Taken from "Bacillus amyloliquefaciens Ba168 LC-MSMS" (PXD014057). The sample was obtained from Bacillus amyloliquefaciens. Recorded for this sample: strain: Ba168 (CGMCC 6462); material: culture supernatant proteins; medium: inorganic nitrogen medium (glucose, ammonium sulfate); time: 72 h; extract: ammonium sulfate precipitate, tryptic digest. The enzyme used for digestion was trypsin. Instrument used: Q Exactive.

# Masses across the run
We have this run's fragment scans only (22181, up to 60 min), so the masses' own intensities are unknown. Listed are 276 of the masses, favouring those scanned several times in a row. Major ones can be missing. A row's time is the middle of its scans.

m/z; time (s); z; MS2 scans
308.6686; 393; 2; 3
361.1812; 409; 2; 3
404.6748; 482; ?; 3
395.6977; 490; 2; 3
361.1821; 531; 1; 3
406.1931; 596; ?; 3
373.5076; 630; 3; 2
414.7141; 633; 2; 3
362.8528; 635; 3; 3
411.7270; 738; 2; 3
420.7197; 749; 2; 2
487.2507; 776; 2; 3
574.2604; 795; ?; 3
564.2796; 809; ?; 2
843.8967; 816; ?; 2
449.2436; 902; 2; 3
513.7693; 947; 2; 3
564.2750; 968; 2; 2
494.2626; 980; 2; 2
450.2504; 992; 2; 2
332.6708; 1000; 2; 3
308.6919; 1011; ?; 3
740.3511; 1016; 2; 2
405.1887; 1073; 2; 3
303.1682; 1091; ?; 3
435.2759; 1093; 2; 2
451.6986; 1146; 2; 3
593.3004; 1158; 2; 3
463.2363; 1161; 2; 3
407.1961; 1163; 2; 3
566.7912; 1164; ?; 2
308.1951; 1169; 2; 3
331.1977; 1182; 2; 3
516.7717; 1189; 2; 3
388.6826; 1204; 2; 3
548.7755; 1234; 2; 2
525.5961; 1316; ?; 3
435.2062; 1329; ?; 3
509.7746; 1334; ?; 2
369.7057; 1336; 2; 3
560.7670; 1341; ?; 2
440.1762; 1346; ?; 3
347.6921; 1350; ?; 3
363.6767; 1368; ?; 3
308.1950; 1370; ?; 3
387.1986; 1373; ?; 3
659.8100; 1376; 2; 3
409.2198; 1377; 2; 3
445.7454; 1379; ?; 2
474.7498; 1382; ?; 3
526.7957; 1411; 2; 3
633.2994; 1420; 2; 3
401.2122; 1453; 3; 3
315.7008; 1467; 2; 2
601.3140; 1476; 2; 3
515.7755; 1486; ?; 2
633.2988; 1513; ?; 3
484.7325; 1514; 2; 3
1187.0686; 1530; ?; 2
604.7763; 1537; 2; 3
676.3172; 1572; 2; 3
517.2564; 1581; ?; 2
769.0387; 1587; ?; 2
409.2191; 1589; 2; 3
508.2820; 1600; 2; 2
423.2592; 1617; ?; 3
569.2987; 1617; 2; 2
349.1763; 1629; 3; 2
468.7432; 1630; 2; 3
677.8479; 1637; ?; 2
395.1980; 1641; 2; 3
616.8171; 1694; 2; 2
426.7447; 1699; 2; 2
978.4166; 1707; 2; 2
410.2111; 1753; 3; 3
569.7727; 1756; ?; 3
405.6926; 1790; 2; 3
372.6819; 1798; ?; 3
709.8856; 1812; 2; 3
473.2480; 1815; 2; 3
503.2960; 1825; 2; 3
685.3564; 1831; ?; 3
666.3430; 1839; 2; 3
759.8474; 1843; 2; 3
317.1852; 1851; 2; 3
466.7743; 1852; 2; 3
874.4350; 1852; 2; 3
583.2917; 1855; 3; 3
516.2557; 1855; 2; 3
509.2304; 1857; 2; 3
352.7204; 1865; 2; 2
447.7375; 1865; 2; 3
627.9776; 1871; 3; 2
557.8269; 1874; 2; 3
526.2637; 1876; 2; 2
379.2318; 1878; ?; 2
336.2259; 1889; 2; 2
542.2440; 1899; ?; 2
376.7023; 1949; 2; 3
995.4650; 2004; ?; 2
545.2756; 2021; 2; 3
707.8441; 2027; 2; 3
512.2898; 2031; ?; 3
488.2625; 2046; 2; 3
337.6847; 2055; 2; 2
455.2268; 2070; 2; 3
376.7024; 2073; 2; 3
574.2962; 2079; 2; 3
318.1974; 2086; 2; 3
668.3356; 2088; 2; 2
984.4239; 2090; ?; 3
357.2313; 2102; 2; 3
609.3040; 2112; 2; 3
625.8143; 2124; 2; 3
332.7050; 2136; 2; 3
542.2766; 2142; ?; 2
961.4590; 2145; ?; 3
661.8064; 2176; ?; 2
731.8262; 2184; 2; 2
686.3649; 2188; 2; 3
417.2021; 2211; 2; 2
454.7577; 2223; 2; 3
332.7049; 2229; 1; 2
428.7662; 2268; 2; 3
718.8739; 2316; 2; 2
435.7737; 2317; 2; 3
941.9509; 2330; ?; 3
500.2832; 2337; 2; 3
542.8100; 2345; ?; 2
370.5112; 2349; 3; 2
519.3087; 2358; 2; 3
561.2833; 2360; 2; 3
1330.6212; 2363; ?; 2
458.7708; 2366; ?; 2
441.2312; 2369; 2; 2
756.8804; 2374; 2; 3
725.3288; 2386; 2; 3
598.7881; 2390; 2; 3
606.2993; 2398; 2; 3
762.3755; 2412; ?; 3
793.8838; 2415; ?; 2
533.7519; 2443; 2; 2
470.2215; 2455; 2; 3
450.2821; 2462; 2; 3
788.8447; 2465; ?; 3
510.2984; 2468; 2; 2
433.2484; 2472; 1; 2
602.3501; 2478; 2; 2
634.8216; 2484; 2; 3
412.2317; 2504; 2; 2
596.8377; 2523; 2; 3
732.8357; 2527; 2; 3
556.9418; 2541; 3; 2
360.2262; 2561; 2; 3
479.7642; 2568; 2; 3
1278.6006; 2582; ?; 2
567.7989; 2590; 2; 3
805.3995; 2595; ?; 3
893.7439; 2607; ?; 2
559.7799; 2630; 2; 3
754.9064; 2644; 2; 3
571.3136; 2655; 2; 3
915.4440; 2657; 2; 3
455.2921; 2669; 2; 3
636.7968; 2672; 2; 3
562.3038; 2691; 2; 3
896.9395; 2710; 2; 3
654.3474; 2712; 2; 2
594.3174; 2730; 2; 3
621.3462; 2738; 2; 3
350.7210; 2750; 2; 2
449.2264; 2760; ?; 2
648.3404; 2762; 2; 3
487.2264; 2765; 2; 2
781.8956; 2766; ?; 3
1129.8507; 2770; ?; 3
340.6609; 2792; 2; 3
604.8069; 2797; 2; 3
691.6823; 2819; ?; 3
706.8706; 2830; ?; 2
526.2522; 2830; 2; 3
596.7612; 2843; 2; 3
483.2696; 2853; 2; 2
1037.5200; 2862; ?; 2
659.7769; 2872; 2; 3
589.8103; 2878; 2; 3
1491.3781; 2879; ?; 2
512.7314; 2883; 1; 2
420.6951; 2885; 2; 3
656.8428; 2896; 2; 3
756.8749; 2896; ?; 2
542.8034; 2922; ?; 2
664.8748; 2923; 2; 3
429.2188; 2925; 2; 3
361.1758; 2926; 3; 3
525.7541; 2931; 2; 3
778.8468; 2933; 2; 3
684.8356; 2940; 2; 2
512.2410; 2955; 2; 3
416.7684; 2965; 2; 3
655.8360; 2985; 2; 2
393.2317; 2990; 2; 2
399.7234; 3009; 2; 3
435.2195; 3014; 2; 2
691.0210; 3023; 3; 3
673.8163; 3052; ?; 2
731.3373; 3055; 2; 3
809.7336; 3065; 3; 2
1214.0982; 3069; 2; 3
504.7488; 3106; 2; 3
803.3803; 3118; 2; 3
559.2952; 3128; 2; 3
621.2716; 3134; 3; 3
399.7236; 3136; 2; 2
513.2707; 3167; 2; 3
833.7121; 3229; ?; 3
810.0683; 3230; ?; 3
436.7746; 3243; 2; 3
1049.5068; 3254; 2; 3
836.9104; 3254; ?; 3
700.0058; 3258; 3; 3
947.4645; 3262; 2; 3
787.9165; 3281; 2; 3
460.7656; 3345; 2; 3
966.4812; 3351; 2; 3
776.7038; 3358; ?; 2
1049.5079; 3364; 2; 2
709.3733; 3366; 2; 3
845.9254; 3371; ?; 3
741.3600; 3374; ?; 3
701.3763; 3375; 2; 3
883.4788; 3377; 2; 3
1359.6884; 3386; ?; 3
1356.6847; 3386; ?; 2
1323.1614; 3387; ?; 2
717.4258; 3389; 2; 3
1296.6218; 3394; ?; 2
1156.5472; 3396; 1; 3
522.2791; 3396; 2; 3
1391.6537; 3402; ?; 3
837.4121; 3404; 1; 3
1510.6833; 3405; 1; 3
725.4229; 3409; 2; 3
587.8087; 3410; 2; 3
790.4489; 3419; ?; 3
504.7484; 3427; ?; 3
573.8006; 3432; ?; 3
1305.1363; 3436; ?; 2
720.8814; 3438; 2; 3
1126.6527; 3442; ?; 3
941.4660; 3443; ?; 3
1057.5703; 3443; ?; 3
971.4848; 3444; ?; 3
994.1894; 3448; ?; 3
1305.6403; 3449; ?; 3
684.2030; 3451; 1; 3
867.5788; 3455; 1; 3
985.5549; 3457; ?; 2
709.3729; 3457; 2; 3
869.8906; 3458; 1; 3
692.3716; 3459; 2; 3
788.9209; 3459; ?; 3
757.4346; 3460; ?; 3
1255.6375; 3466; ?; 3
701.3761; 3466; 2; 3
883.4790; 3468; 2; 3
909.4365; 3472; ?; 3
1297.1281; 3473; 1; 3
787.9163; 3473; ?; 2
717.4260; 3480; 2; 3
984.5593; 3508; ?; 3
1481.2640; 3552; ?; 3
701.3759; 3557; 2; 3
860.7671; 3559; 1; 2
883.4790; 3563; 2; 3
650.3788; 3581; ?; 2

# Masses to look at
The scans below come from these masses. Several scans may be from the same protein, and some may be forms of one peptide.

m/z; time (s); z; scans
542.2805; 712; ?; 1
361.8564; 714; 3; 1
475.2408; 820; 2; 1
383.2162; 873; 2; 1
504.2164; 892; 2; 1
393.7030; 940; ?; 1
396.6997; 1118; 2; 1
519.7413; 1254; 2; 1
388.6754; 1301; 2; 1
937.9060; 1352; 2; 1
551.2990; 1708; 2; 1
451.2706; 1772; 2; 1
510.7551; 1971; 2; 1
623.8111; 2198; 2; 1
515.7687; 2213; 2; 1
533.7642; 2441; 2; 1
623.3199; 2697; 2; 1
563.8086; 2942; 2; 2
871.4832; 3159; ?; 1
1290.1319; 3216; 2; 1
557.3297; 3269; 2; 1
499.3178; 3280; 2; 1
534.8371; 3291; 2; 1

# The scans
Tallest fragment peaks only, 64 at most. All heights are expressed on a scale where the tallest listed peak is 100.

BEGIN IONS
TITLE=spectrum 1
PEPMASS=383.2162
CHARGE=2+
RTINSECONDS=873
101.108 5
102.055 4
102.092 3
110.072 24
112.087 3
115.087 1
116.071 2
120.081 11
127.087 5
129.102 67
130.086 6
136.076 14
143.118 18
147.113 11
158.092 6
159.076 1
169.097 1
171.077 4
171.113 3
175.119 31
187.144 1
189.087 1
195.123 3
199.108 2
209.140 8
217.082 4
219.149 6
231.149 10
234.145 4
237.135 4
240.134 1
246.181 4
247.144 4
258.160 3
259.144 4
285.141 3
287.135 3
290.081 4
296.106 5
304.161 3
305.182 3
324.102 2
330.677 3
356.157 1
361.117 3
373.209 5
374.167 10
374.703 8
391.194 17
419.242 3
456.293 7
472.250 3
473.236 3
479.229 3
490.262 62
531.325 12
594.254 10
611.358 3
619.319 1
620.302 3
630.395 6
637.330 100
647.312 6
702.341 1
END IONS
Peptide: KFGGTAGK
Est. probability: 0.50
What each peak is:
147.113 → y1
490.262 → y6
637.330 → y7
619.319 → b7
129.102 → y1-H2O
130.086 → y1-NH3
472.250 → y6-H2O
473.236 → y6-NH3
620.302 → y7-NH3
258.160 → b2-H2O
259.144 → b2-NH3
101.108 → a1
374.703 → precursor-NH3(2+)
287.135 → int(GGTA)
120.081 → imm(F)

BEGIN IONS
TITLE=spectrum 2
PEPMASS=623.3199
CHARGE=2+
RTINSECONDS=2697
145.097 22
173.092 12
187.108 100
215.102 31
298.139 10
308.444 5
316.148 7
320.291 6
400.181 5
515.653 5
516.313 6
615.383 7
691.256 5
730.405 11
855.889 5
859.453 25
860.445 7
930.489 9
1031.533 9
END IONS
Peptide: DVTAEDVNAALK
Est. probability: 0.99
What each peak is:
516.313 → y5
615.383 → y6
730.405 → y7
859.453 → y8
930.489 → y9
1031.533 → y10
215.102 → b2
316.148 → b3
298.139 → b3-H2O
187.108 → a2
145.097 → int(TA-CO)
173.092 → int(TA)
400.181 → int(DVNA)

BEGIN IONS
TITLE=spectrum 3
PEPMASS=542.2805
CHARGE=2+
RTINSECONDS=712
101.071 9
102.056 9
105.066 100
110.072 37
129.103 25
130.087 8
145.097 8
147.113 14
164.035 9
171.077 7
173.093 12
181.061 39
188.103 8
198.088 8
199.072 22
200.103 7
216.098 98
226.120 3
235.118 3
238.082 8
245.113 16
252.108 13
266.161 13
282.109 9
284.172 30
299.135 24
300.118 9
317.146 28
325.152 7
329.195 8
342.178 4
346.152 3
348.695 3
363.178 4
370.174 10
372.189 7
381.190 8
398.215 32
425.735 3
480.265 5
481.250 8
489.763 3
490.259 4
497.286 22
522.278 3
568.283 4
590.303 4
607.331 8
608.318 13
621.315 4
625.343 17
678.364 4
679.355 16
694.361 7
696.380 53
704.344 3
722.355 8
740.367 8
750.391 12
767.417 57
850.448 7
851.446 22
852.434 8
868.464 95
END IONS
Peptide: SQTAAQVNHK
Est. probability: 0.99
What each peak is:
147.113 → y1
284.172 → y2
398.215 → y3
497.286 → y4
625.343 → y5
696.380 → y6
348.695 → y6(2+)
767.417 → y7
868.464 → y8
216.098 → b2
317.146 → b3
129.103 → y1-H2O
130.087 → y1-NH3
266.161 → y2-H2O
381.190 → y3-NH3
608.318 → y5-NH3
679.355 → y6-NH3
750.391 → y7-NH3
850.448 → y8-H2O
851.446 → y8-NH3
425.735 → y8-H2O(2+)
489.763 → y9-H2O(2+)
198.088 → b2-H2O
199.072 → b2-NH3
299.135 → b3-H2O
300.118 → b3-NH3
370.174 → b4-H2O
188.103 → a2
145.097 → int(TA-CO)
173.093 → int(TA)
200.103 → int(AQ)
252.108 → int(NH)
342.178 → int(QVN)
372.189 → int(QTAA)
101.071 → imm(Q)
110.072 → imm(H)

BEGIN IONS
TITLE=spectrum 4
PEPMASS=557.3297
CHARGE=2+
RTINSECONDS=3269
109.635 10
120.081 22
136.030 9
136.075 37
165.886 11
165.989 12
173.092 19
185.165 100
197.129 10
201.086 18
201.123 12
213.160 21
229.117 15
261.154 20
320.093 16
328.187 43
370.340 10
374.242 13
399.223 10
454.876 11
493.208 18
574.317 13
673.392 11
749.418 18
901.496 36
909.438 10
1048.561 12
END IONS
Peptide: LVDLVAELNK
Est. probability: 0.99
What each peak is:
261.154 → y2
374.242 → y3
574.317 → y5
673.392 → y6
901.496 → y8
213.160 → b2
328.187 → b3
185.165 → a2
173.092 → int(AE-CO)
201.086 → int(AE)
201.123 → int(DL-CO)
229.117 → int(DL)
399.223 → int(DLVA)

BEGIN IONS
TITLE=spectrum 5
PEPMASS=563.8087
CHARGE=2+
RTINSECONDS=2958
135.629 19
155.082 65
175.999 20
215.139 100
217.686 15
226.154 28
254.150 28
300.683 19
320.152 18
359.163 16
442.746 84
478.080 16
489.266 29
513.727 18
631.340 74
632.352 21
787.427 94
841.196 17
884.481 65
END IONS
Peptide: ELPGVAALNDK
Est. probability: 0.90
What each peak is:
489.266 → y4
631.340 → y6
787.427 → y8
884.481 → y9
442.746 → y9(2+)
215.139 → a2
155.082 → int(PG)
254.150 → int(PGV)

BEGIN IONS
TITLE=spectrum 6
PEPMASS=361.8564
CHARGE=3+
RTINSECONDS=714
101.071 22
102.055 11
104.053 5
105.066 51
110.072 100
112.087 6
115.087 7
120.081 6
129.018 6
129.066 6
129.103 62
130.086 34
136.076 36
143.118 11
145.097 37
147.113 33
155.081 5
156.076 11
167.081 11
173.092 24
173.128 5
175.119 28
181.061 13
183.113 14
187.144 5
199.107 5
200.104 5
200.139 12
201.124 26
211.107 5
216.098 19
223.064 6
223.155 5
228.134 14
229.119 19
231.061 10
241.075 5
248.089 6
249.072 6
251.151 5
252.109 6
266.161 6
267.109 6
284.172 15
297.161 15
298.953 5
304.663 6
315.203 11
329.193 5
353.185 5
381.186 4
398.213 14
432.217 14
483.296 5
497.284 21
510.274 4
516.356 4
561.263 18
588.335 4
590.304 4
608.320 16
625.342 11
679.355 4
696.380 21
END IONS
The same neutral mass as scan 3, at another charge and at about the same time. Shared peaks include scan 3's b2, y1, y2, y3, y4, y5 and y6.
Peptide: SQTAAQVNHK
Est. probability: 0.99
What each peak is:
147.113 → y1
284.172 → y2
398.213 → y3
497.284 → y4
625.342 → y5
696.380 → y6
216.098 → b2
129.103 → y1-H2O
130.086 → y1-NH3
266.161 → y2-H2O
381.186 → y3-NH3
608.320 → y5-NH3
304.663 → y5-NH3(2+)
679.355 → y6-NH3
101.071 → imm(Q)
110.072 → imm(H)

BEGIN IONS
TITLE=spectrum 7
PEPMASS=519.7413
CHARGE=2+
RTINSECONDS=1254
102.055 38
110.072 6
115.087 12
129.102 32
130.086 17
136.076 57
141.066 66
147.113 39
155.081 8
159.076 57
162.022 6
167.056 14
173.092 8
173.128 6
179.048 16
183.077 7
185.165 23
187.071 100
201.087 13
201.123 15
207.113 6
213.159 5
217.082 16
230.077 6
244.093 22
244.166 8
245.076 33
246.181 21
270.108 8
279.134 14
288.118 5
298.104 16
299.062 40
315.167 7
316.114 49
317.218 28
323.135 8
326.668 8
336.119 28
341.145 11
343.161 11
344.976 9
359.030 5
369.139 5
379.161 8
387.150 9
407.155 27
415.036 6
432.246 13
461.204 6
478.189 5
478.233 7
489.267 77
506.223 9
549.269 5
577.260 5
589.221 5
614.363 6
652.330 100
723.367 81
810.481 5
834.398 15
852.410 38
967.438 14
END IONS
Peptide: ADEAYGDAVK
Est. probability: 0.99
What each peak is:
147.113 → y1
246.181 → y2
317.218 → y3
432.246 → y4
489.267 → y5
652.330 → y6
326.668 → y6(2+)
723.367 → y7
852.410 → y8
967.438 → y9
187.071 → b2
316.114 → b3
387.150 → b4
129.102 → y1-H2O
130.086 → y1-NH3
834.398 → y8-H2O
298.104 → b3-H2O
369.139 → b4-H2O
589.221 → b6-H2O
159.076 → a2
288.118 → a3
173.092 → int(EA-CO)
183.077 → int(EA-H2O)
201.087 → int(EA)
217.082 → int(DE-CO)
244.093 → int(GDA)
245.076 → int(DE)
336.119 → int(YGD)
343.161 → int(GDAV)
407.155 → int(AYGD)
102.055 → imm(E)
136.076 → imm(Y)

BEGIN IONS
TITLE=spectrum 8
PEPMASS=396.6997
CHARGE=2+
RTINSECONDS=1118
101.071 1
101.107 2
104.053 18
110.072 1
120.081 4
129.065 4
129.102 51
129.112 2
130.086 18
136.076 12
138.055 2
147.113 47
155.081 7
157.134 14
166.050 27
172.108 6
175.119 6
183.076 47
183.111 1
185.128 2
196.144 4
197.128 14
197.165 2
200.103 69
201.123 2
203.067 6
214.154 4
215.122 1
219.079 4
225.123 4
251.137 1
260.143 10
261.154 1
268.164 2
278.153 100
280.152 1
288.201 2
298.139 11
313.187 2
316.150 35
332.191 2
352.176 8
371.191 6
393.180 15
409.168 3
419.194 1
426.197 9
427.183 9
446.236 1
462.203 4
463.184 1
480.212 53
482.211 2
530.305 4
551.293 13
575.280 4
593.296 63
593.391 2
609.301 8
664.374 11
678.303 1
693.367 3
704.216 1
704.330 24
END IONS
Peptide: AQISDMK
Est. probability: 0.99
What each peak is:
147.113 → y1
278.153 → y2
393.180 → y3
480.212 → y4
593.296 → y5
200.103 → b2
313.187 → b3
129.102 → y1-H2O
130.086 → y1-NH3
260.143 → y2-H2O
462.203 → y4-H2O
463.184 → y4-NH3
575.280 → y5-H2O
704.330 → y6-NH3
352.176 → y6-H2O(2+)
183.076 → b2-NH3
172.108 → a2
183.111 → int(IS-H2O)
201.123 → int(IS)
203.067 → int(SD)
298.139 → int(ISD-H2O)
316.150 → int(ISD)
101.071 → imm(Q)
101.107 → imm(K)
104.053 → imm(M)

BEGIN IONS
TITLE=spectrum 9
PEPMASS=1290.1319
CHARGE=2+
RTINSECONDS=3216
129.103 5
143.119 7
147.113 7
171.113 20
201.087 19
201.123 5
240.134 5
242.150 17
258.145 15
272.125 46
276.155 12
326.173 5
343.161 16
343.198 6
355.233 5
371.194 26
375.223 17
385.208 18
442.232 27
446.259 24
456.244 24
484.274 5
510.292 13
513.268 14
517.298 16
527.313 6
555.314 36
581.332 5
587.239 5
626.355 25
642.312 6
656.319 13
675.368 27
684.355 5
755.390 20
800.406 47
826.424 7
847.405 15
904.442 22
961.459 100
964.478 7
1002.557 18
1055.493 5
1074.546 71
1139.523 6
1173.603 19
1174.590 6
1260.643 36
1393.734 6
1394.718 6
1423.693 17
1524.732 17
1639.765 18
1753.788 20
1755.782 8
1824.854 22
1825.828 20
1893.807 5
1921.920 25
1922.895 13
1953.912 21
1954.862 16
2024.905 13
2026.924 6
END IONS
Peptide: AVAEALAEANDTYSVIGGGDSAAAVEK
Est. probability: 0.99
What each peak is:
147.113 → y1
276.155 → y2
375.223 → y3
446.259 → y4
517.298 → y5
675.368 → y7
847.405 → y9
904.442 → y10
961.459 → y11
1074.546 → y12
1173.603 → y13
1260.643 → y14
1423.693 → y15
1524.732 → y16
1639.765 → y17
1824.854 → y19
1953.912 → y20
2024.905 → y21
171.113 → b2
242.150 → b3
371.194 → b4
442.232 → b5
555.314 → b6
626.355 → b7
755.390 → b8
826.424 → b9
1055.493 → b11
129.103 → y1-H2O
258.145 → y2-H2O
1139.523 → b12-NH3
143.119 → a2
343.198 → a4
201.087 → int(AE)
272.125 → int(AEA)
385.208 → int(AEAL)

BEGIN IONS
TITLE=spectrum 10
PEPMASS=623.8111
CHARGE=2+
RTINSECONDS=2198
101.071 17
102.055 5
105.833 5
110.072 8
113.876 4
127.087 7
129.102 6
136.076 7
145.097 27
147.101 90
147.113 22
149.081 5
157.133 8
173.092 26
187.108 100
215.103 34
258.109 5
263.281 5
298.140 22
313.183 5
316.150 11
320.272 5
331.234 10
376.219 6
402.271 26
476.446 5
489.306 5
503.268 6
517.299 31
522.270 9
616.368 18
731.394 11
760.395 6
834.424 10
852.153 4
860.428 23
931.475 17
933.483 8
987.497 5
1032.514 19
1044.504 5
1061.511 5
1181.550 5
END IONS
Against scan 2, this peptide measures about 0.98 Da heavier. Shared peaks include scan 2's b2 and b3. Moved by the same mass: that scan's y5 to 517.299, y6 to 616.368, y7 to 731.394, y9 to 931.475, y10 to 1032.514.
Peptide: DVTAEDVN(+0.98)AALK
Est. probability: 0.99
What each peak is:
147.113 → y1
331.234 → y3
402.271 → y4
517.299 → y5
616.368 → y6
731.394 → y7
931.475 → y9
1032.514 → y10
215.103 → b2
316.150 → b3
129.102 → y1-H2O
298.140 → b3-H2O
187.108 → a2
145.097 → int(TA-CO)
173.092 → int(TA)
258.109 → int(N(+0.98)AA)
102.055 → imm(E)

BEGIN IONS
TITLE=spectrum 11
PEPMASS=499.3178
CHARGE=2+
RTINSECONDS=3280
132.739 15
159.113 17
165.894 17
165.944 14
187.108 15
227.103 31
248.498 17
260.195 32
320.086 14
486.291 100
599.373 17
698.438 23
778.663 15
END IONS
Peptide: VSLVLPELK
Est. probability: 0.99
What each peak is:
260.195 → y2
486.291 → y4
599.373 → y5
698.438 → y6
187.108 → b2
159.113 → a2
227.103 → int(PE)

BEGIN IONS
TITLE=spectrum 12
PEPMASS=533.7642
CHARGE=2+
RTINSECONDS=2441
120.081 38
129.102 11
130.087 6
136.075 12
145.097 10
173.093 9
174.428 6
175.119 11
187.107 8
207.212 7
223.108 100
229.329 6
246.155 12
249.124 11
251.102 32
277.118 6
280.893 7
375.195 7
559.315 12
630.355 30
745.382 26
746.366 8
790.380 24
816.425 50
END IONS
Peptide: SYADALAEAR
Est. probability: 0.99
What each peak is:
175.119 → y1
246.155 → y2
375.195 → y3
559.315 → y5
630.355 → y6
745.382 → y7
816.425 → y8
251.102 → b2
223.108 → a2
136.075 → imm(Y)

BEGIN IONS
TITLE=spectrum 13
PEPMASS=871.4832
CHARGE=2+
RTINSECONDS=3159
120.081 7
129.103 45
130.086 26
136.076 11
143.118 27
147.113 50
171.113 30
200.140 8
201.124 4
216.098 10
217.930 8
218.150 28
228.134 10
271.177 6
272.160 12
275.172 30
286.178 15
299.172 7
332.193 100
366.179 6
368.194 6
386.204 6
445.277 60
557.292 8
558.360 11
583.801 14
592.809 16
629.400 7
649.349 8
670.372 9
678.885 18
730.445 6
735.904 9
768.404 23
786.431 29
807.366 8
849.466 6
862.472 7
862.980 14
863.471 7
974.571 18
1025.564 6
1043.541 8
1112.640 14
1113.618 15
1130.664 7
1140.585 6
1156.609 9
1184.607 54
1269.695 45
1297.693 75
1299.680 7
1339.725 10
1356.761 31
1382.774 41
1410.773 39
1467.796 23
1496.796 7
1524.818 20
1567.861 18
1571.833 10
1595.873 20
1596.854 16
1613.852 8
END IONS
Peptide: AVTNPERPFTAIIGGAK
Est. probability: 0.99
What each peak is:
147.113 → y1
218.150 → y2
275.172 → y3
332.193 → y4
445.277 → y5
558.360 → y6
629.400 → y7
730.445 → y8
974.571 → y10
1130.664 → y11
1356.761 → y13
678.885 → y13(2+)
735.904 → y14(2+)
786.431 → y15(2+)
171.113 → b2
272.160 → b3
386.204 → b4
768.404 → b7
557.292 → b10(2+)
1184.607 → b11
592.809 → b11(2+)
1297.693 → b12
649.349 → b12(2+)
1410.773 → b13
1467.796 → b14
1524.818 → b15
129.103 → y1-H2O
130.086 → y1-NH3
200.140 → y2-H2O
201.124 → y2-NH3
1339.725 → y13-NH3
670.372 → y13-NH3(2+)
368.194 → b4-H2O
583.801 → b11-H2O(2+)
143.118 → a2
1156.609 → a11
1269.695 → a12
1382.774 → a13
862.472 → precursor-H2O(2+)
216.098 → int(TN)
228.134 → int(IGG)
286.178 → int(TAI)
299.172 → int(IGGA)
120.081 → imm(F)
862.980 → precursor-H2O(2+) 13C

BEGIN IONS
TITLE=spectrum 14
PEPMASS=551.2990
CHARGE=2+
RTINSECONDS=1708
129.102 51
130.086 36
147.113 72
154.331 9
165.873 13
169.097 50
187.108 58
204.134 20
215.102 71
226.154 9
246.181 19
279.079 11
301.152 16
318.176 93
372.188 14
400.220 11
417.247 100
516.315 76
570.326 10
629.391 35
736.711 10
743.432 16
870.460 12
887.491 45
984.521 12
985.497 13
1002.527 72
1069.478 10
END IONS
Peptide: VDGSNLVVNGK
Est. probability: 0.99
What each peak is:
147.113 → y1
204.134 → y2
318.176 → y3
417.247 → y4
516.315 → y5
629.391 → y6
743.432 → y7
887.491 → y9
1002.527 → y10
215.102 → b2
129.102 → y1-H2O
130.086 → y1-NH3
301.152 → y3-NH3
400.220 → y4-NH3
870.460 → y9-NH3
984.521 → y10-H2O
985.497 → y10-NH3
187.108 → a2
372.188 → int(GSNL)

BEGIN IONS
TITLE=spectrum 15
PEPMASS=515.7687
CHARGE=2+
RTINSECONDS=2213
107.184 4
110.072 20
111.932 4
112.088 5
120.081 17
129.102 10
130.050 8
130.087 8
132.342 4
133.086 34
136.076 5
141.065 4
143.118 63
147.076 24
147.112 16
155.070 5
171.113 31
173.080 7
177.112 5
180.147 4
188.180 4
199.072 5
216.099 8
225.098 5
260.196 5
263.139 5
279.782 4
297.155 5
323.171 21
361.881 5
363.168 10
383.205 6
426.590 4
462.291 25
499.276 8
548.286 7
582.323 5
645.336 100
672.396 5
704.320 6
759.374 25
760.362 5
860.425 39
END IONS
Relative to scan 13, this peptide measures about 711.43 Da lighter. Recurring here: that scan's b2. Shifted by that mass, divided by the ion's charge: scan 13's y10 to 263.139 (y2 here), y13 to 645.336 (y5 here), y13(2+) to 323.171 (y5(2+) here).
Peptide: AVTNPERPF
Est. probability: 0.99
What each peak is:
263.139 → y2
548.286 → y4
645.336 → y5
323.171 → y5(2+)
759.374 → y6
860.425 → y7
171.113 → b2
143.118 → a2
216.099 → int(TN)
383.205 → int(PER)
112.088 → imm(R-NH3)
120.081 → imm(F)

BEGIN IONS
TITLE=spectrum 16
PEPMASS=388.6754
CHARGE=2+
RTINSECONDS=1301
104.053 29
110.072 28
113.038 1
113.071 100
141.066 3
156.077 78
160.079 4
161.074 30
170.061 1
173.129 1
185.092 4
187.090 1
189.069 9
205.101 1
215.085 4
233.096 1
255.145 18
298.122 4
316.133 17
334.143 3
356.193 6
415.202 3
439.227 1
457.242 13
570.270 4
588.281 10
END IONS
Peptide: GMMTTVH
Est. probability: 0.99
What each peak is:
156.077 → y1
255.145 → y2
356.193 → y3
457.242 → y4
588.281 → y5
189.069 → b2
439.227 → y4-H2O
570.270 → y5-H2O
161.074 → a2
205.101 → int(MT-CO)
215.085 → int(MT-H2O)
233.096 → int(MT)
316.133 → int(MTT-H2O)
334.143 → int(MTT)
104.053 → imm(M)
110.072 → imm(H)

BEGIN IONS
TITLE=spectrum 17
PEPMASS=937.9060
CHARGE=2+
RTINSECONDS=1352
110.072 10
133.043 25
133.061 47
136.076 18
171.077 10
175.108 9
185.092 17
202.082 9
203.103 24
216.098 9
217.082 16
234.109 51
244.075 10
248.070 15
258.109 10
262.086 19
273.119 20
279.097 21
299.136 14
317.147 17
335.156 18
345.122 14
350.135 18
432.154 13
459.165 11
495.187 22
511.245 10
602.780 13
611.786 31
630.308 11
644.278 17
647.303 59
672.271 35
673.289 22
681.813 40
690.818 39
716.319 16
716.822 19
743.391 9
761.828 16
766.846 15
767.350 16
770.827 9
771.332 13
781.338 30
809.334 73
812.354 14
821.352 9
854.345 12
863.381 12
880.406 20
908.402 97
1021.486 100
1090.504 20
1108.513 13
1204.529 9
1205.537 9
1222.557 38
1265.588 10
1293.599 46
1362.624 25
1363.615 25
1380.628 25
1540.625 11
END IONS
Peptide: YDAANHHVISNASC(+57.02)TTN
Est. probability: 0.99
What each peak is:
133.061 → y1
234.109 → y2
335.156 → y3
495.187 → y4
279.097 → b2
350.135 → b3
672.271 → b6
809.334 → b7
908.402 → b8
1021.486 → b9
511.245 → b9(2+)
1108.513 → b10
1222.557 → b11
611.786 → b11(2+)
1293.599 → b12
647.303 → b12(2+)
1380.628 → b13
690.818 → b13(2+)
770.827 → b14(2+)
821.352 → b15(2+)
216.098 → y2-H2O
217.082 → y2-NH3
317.147 → y3-H2O
1090.504 → b10-H2O
1205.537 → b11-NH3
602.780 → b11-H2O(2+)
1362.624 → b13-H2O
681.813 → b13-H2O(2+)
761.828 → b14-H2O(2+)
812.354 → b15-H2O(2+)
644.278 → a6
781.338 → a7
880.406 → a8
175.108 → int(TT-CO)
185.092 → int(TT-H2O)
202.082 → int(SN)
203.103 → int(TT)
244.075 → int(C(+57.02)T-H2O)
248.070 → int(SC(+57.02))
258.109 → int(DAA)
262.086 → int(C(+57.02)T)
273.119 → int(SNA)
110.072 → imm(H)
133.043 → imm(C(cam))
136.076 → imm(Y)
771.332 → b14(2+) 13C

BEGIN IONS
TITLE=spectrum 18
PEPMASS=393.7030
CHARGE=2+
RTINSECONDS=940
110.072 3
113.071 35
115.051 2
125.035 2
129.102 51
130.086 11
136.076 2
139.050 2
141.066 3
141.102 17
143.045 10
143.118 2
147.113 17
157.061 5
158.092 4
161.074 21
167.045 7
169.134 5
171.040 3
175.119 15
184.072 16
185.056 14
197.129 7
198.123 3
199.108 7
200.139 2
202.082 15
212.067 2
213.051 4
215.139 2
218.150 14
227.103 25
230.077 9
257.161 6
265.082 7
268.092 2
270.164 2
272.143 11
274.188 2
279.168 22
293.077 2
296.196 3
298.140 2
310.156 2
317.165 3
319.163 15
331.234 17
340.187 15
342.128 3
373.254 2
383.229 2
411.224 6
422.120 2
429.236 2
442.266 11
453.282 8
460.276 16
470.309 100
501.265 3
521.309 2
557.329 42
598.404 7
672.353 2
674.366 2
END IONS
Peptide: NDPELAK
Est. probability: 0.95
What each peak is:
147.113 → y1
218.150 → y2
331.234 → y3
460.276 → y4
557.329 → y5
279.168 → y5(2+)
672.353 → y6
230.077 → b2
129.102 → y1-H2O
130.086 → y1-NH3
200.139 → y2-H2O
442.266 → y4-H2O
270.164 → y5-H2O(2+)
212.067 → b2-H2O
213.051 → b2-NH3
202.082 → a2
340.187 → int(PEL)
342.128 → int(DPE)
411.224 → int(PELA)

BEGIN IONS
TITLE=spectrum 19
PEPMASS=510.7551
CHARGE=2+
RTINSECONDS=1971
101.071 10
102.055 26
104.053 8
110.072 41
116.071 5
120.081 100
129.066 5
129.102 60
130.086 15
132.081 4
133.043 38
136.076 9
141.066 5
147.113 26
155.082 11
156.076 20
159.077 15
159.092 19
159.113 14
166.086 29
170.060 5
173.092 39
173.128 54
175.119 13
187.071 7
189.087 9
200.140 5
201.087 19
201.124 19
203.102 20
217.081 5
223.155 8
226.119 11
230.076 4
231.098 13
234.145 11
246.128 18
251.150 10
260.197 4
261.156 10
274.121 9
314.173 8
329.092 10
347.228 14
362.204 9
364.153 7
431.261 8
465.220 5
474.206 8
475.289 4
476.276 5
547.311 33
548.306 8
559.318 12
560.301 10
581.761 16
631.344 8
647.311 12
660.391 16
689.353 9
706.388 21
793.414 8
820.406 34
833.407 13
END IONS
Peptide: AEC(+57.02)IAELSK
Est. probability: 0.99
What each peak is:
147.113 → y1
234.145 → y2
347.228 → y3
476.276 → y4
547.311 → y5
660.391 → y6
201.087 → b2
474.206 → b4
129.102 → y1-H2O
130.086 → y1-NH3
173.092 → a2
102.055 → imm(E)
133.043 → imm(C(cam))

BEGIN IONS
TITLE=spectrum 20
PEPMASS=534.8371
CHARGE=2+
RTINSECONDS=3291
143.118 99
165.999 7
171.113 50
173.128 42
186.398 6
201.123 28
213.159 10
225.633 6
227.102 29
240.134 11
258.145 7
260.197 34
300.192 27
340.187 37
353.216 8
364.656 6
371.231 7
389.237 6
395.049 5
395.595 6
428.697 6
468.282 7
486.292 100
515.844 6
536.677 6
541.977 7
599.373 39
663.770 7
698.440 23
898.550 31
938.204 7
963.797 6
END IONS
Compared with scan 11, the neutral mass is about 71.04 Da heavier. Shared peaks include that scan's y2, y4, y5 and y6. Moved by the same mass: that scan's b2 to 258.145 (b3 here).
Peptide: AVSLVLPELK
Est. probability: 0.99
What each peak is:
260.197 → y2
389.237 → y3
486.292 → y4
599.373 → y5
300.192 → y5(2+)
698.440 → y6
898.550 → y8
171.113 → b2
258.145 → b3
371.231 → b4
468.282 → y4-H2O
240.134 → b3-H2O
353.216 → b4-H2O
143.118 → a2
173.128 → int(SL-CO)
201.123 → int(SL)
213.159 → int(LV)
227.102 → int(PE)
340.187 → int(LPE)

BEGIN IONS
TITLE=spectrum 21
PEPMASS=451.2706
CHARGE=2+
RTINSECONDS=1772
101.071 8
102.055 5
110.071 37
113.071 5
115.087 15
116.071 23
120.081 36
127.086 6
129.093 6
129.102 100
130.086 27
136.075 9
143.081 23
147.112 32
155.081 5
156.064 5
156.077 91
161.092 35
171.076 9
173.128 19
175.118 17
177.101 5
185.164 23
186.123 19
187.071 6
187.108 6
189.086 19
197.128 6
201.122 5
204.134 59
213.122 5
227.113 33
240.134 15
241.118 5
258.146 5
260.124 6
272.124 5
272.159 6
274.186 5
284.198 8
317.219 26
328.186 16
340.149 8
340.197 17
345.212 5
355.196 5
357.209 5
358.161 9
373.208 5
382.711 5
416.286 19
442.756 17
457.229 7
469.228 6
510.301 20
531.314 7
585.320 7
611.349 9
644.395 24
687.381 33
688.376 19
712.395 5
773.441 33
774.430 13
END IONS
Peptide: KELDVLGK
Est. probability: 0.99
What each peak is:
147.112 → y1
204.134 → y2
317.219 → y3
416.286 → y4
531.314 → y5
644.395 → y6
773.441 → y7
258.146 → b2
585.320 → b5
129.102 → y1-H2O
130.086 → y1-NH3
186.123 → y2-H2O
187.108 → y2-NH3
240.134 → b2-H2O
241.118 → b2-NH3
469.228 → b4-NH3
442.756 → precursor-NH3(2+)
328.186 → int(LDV)
340.149 → int(ELD-H2O)
358.161 → int(ELD)
457.229 → int(ELDV)
102.055 → imm(E)

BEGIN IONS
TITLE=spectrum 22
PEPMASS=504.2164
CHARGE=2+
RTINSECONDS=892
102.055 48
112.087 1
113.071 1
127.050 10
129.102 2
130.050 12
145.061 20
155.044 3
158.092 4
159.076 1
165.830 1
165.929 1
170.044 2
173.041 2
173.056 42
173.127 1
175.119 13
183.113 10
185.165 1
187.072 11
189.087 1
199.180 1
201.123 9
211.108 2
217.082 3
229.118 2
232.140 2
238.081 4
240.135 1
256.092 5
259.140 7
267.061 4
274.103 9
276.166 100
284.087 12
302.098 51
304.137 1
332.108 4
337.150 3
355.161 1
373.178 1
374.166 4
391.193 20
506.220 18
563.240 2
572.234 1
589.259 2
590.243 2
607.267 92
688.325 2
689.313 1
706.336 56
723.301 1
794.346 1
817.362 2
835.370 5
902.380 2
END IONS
Peptide: DGEVTDDTR
Est. probability: 0.99
What each peak is:
175.119 → y1
276.166 → y2
391.193 → y3
506.220 → y4
607.267 → y5
304.137 → y5(2+)
706.336 → y6
835.370 → y7
173.056 → b2
302.098 → b3
158.092 → y1-NH3
259.140 → y2-NH3
374.166 → y3-NH3
589.259 → y5-H2O
590.243 → y5-NH3
688.325 → y6-H2O
689.313 → y6-NH3
817.362 → y7-H2O
155.044 → b2-H2O
284.087 → b3-H2O
145.061 → a2
274.103 → a3
159.076 → int(GE-CO)
173.127 → int(VT-CO)
183.113 → int(VT-H2O)
187.072 → int(GE)
189.087 → int(TD-CO)
201.123 → int(VT)
211.108 → int(EV-H2O)
217.082 → int(TD)
229.118 → int(EV)
332.108 → int(TDD)
102.055 → imm(E)
112.087 → imm(R-NH3)

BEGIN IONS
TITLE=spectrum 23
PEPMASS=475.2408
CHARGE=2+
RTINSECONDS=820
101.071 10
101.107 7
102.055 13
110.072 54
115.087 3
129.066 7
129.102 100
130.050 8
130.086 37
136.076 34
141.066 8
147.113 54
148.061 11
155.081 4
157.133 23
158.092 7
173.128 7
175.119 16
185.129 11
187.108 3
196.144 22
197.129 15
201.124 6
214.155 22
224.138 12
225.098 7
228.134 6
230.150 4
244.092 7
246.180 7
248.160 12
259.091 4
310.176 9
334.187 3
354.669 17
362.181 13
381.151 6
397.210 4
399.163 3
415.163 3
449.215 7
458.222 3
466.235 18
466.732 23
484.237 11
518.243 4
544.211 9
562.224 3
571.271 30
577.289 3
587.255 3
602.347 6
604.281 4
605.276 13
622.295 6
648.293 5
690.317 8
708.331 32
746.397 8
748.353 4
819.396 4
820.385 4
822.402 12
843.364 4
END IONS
Peptide: QLHSSSYK
Est. probability: 0.99
What each peak is:
147.113 → y1
310.176 → y2
397.210 → y3
484.237 → y4
571.271 → y5
708.331 → y6
354.669 → y6(2+)
129.102 → y1-H2O
130.086 → y1-NH3
690.317 → y6-H2O
224.138 → b2-H2O
362.181 → b3-NH3
449.215 → b4-NH3
622.295 → b6-H2O
101.071 → a1
214.155 → a2
225.098 → int(HS)
399.163 → int(HSSS)
101.107 → imm(K)
110.072 → imm(H)
136.076 → imm(Y)

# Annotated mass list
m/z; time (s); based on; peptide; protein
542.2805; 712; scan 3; SQTAAQVNHK; Fructosamine deglycase (A0AAP3YH05)
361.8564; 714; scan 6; SQTAAQVNHK; Fructosamine deglycase (A0AAP3YH05)
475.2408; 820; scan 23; QLHSSSYK; fur
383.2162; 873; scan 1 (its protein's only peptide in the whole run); KFGGTAGK (uncertain); Purine permease (A0AAP7TBD0), if the peptide is right (rests on one peptide)
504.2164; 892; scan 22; DGEVTDDTR; pgk
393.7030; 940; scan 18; NDPELAK; pgk
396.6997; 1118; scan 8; AQISDMK; pgk
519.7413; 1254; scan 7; ADEAYGDAVK; pgk
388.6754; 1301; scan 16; GMMTTVH; gap
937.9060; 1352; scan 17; YDAANHHVISNASC(+57.02)TTN; gap
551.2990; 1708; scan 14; VDGSNLVVNGK; gap
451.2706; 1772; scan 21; KELDVLGK; pgk
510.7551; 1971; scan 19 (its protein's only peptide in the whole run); AEC(+57.02)IAELSK; difB (rests on one peptide)
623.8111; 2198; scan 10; DVTAEDVN(+0.98)AALK; gap
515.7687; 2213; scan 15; AVTNPERPF; pgk
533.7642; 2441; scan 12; SYADALAEAR; Fructosamine deglycase (A0AAP3YH05)
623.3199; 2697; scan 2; DVTAEDVNAALK; gap
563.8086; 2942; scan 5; ELPGVAALNDK; pgk
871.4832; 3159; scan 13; AVTNPERPFTAIIGGAK; pgk
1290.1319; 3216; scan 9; AVAEALAEANDTYSVIGGGDSAAAVEK; pgk
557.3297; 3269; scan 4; LVDLVAELNK; gap
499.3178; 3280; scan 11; VSLVLPELK; gap
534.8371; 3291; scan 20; AVSLVLPELK; gap

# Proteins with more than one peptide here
- Scans 2, 4, 10, 11, 14, 16, 17 and 20: 7 peptides of Glyceraldehyde-3-phosphate dehydrogenase (gap, A0A0D7XTZ6). These scans cover residues 60-70, 139-155, 173-179, 215-224 and 241-262 of its 335 residues.
- Scans 3, 6 and 12: 2 peptides of Fructosamine deglycase (PV946_17865, A0AAP3YH05). These scans cover residues 2-11 and 304-313 of its 328 residues.
- Scans 5, 7, 8, 9, 13, 15, 18, 21 and 22: 9 peptides of Phosphoglycerate kinase (pgk, A0AAP3YD70). These scans cover residues 28-36, 91-107, 126-132, 173-197, 333-359 and 384-394 of its 394 residues.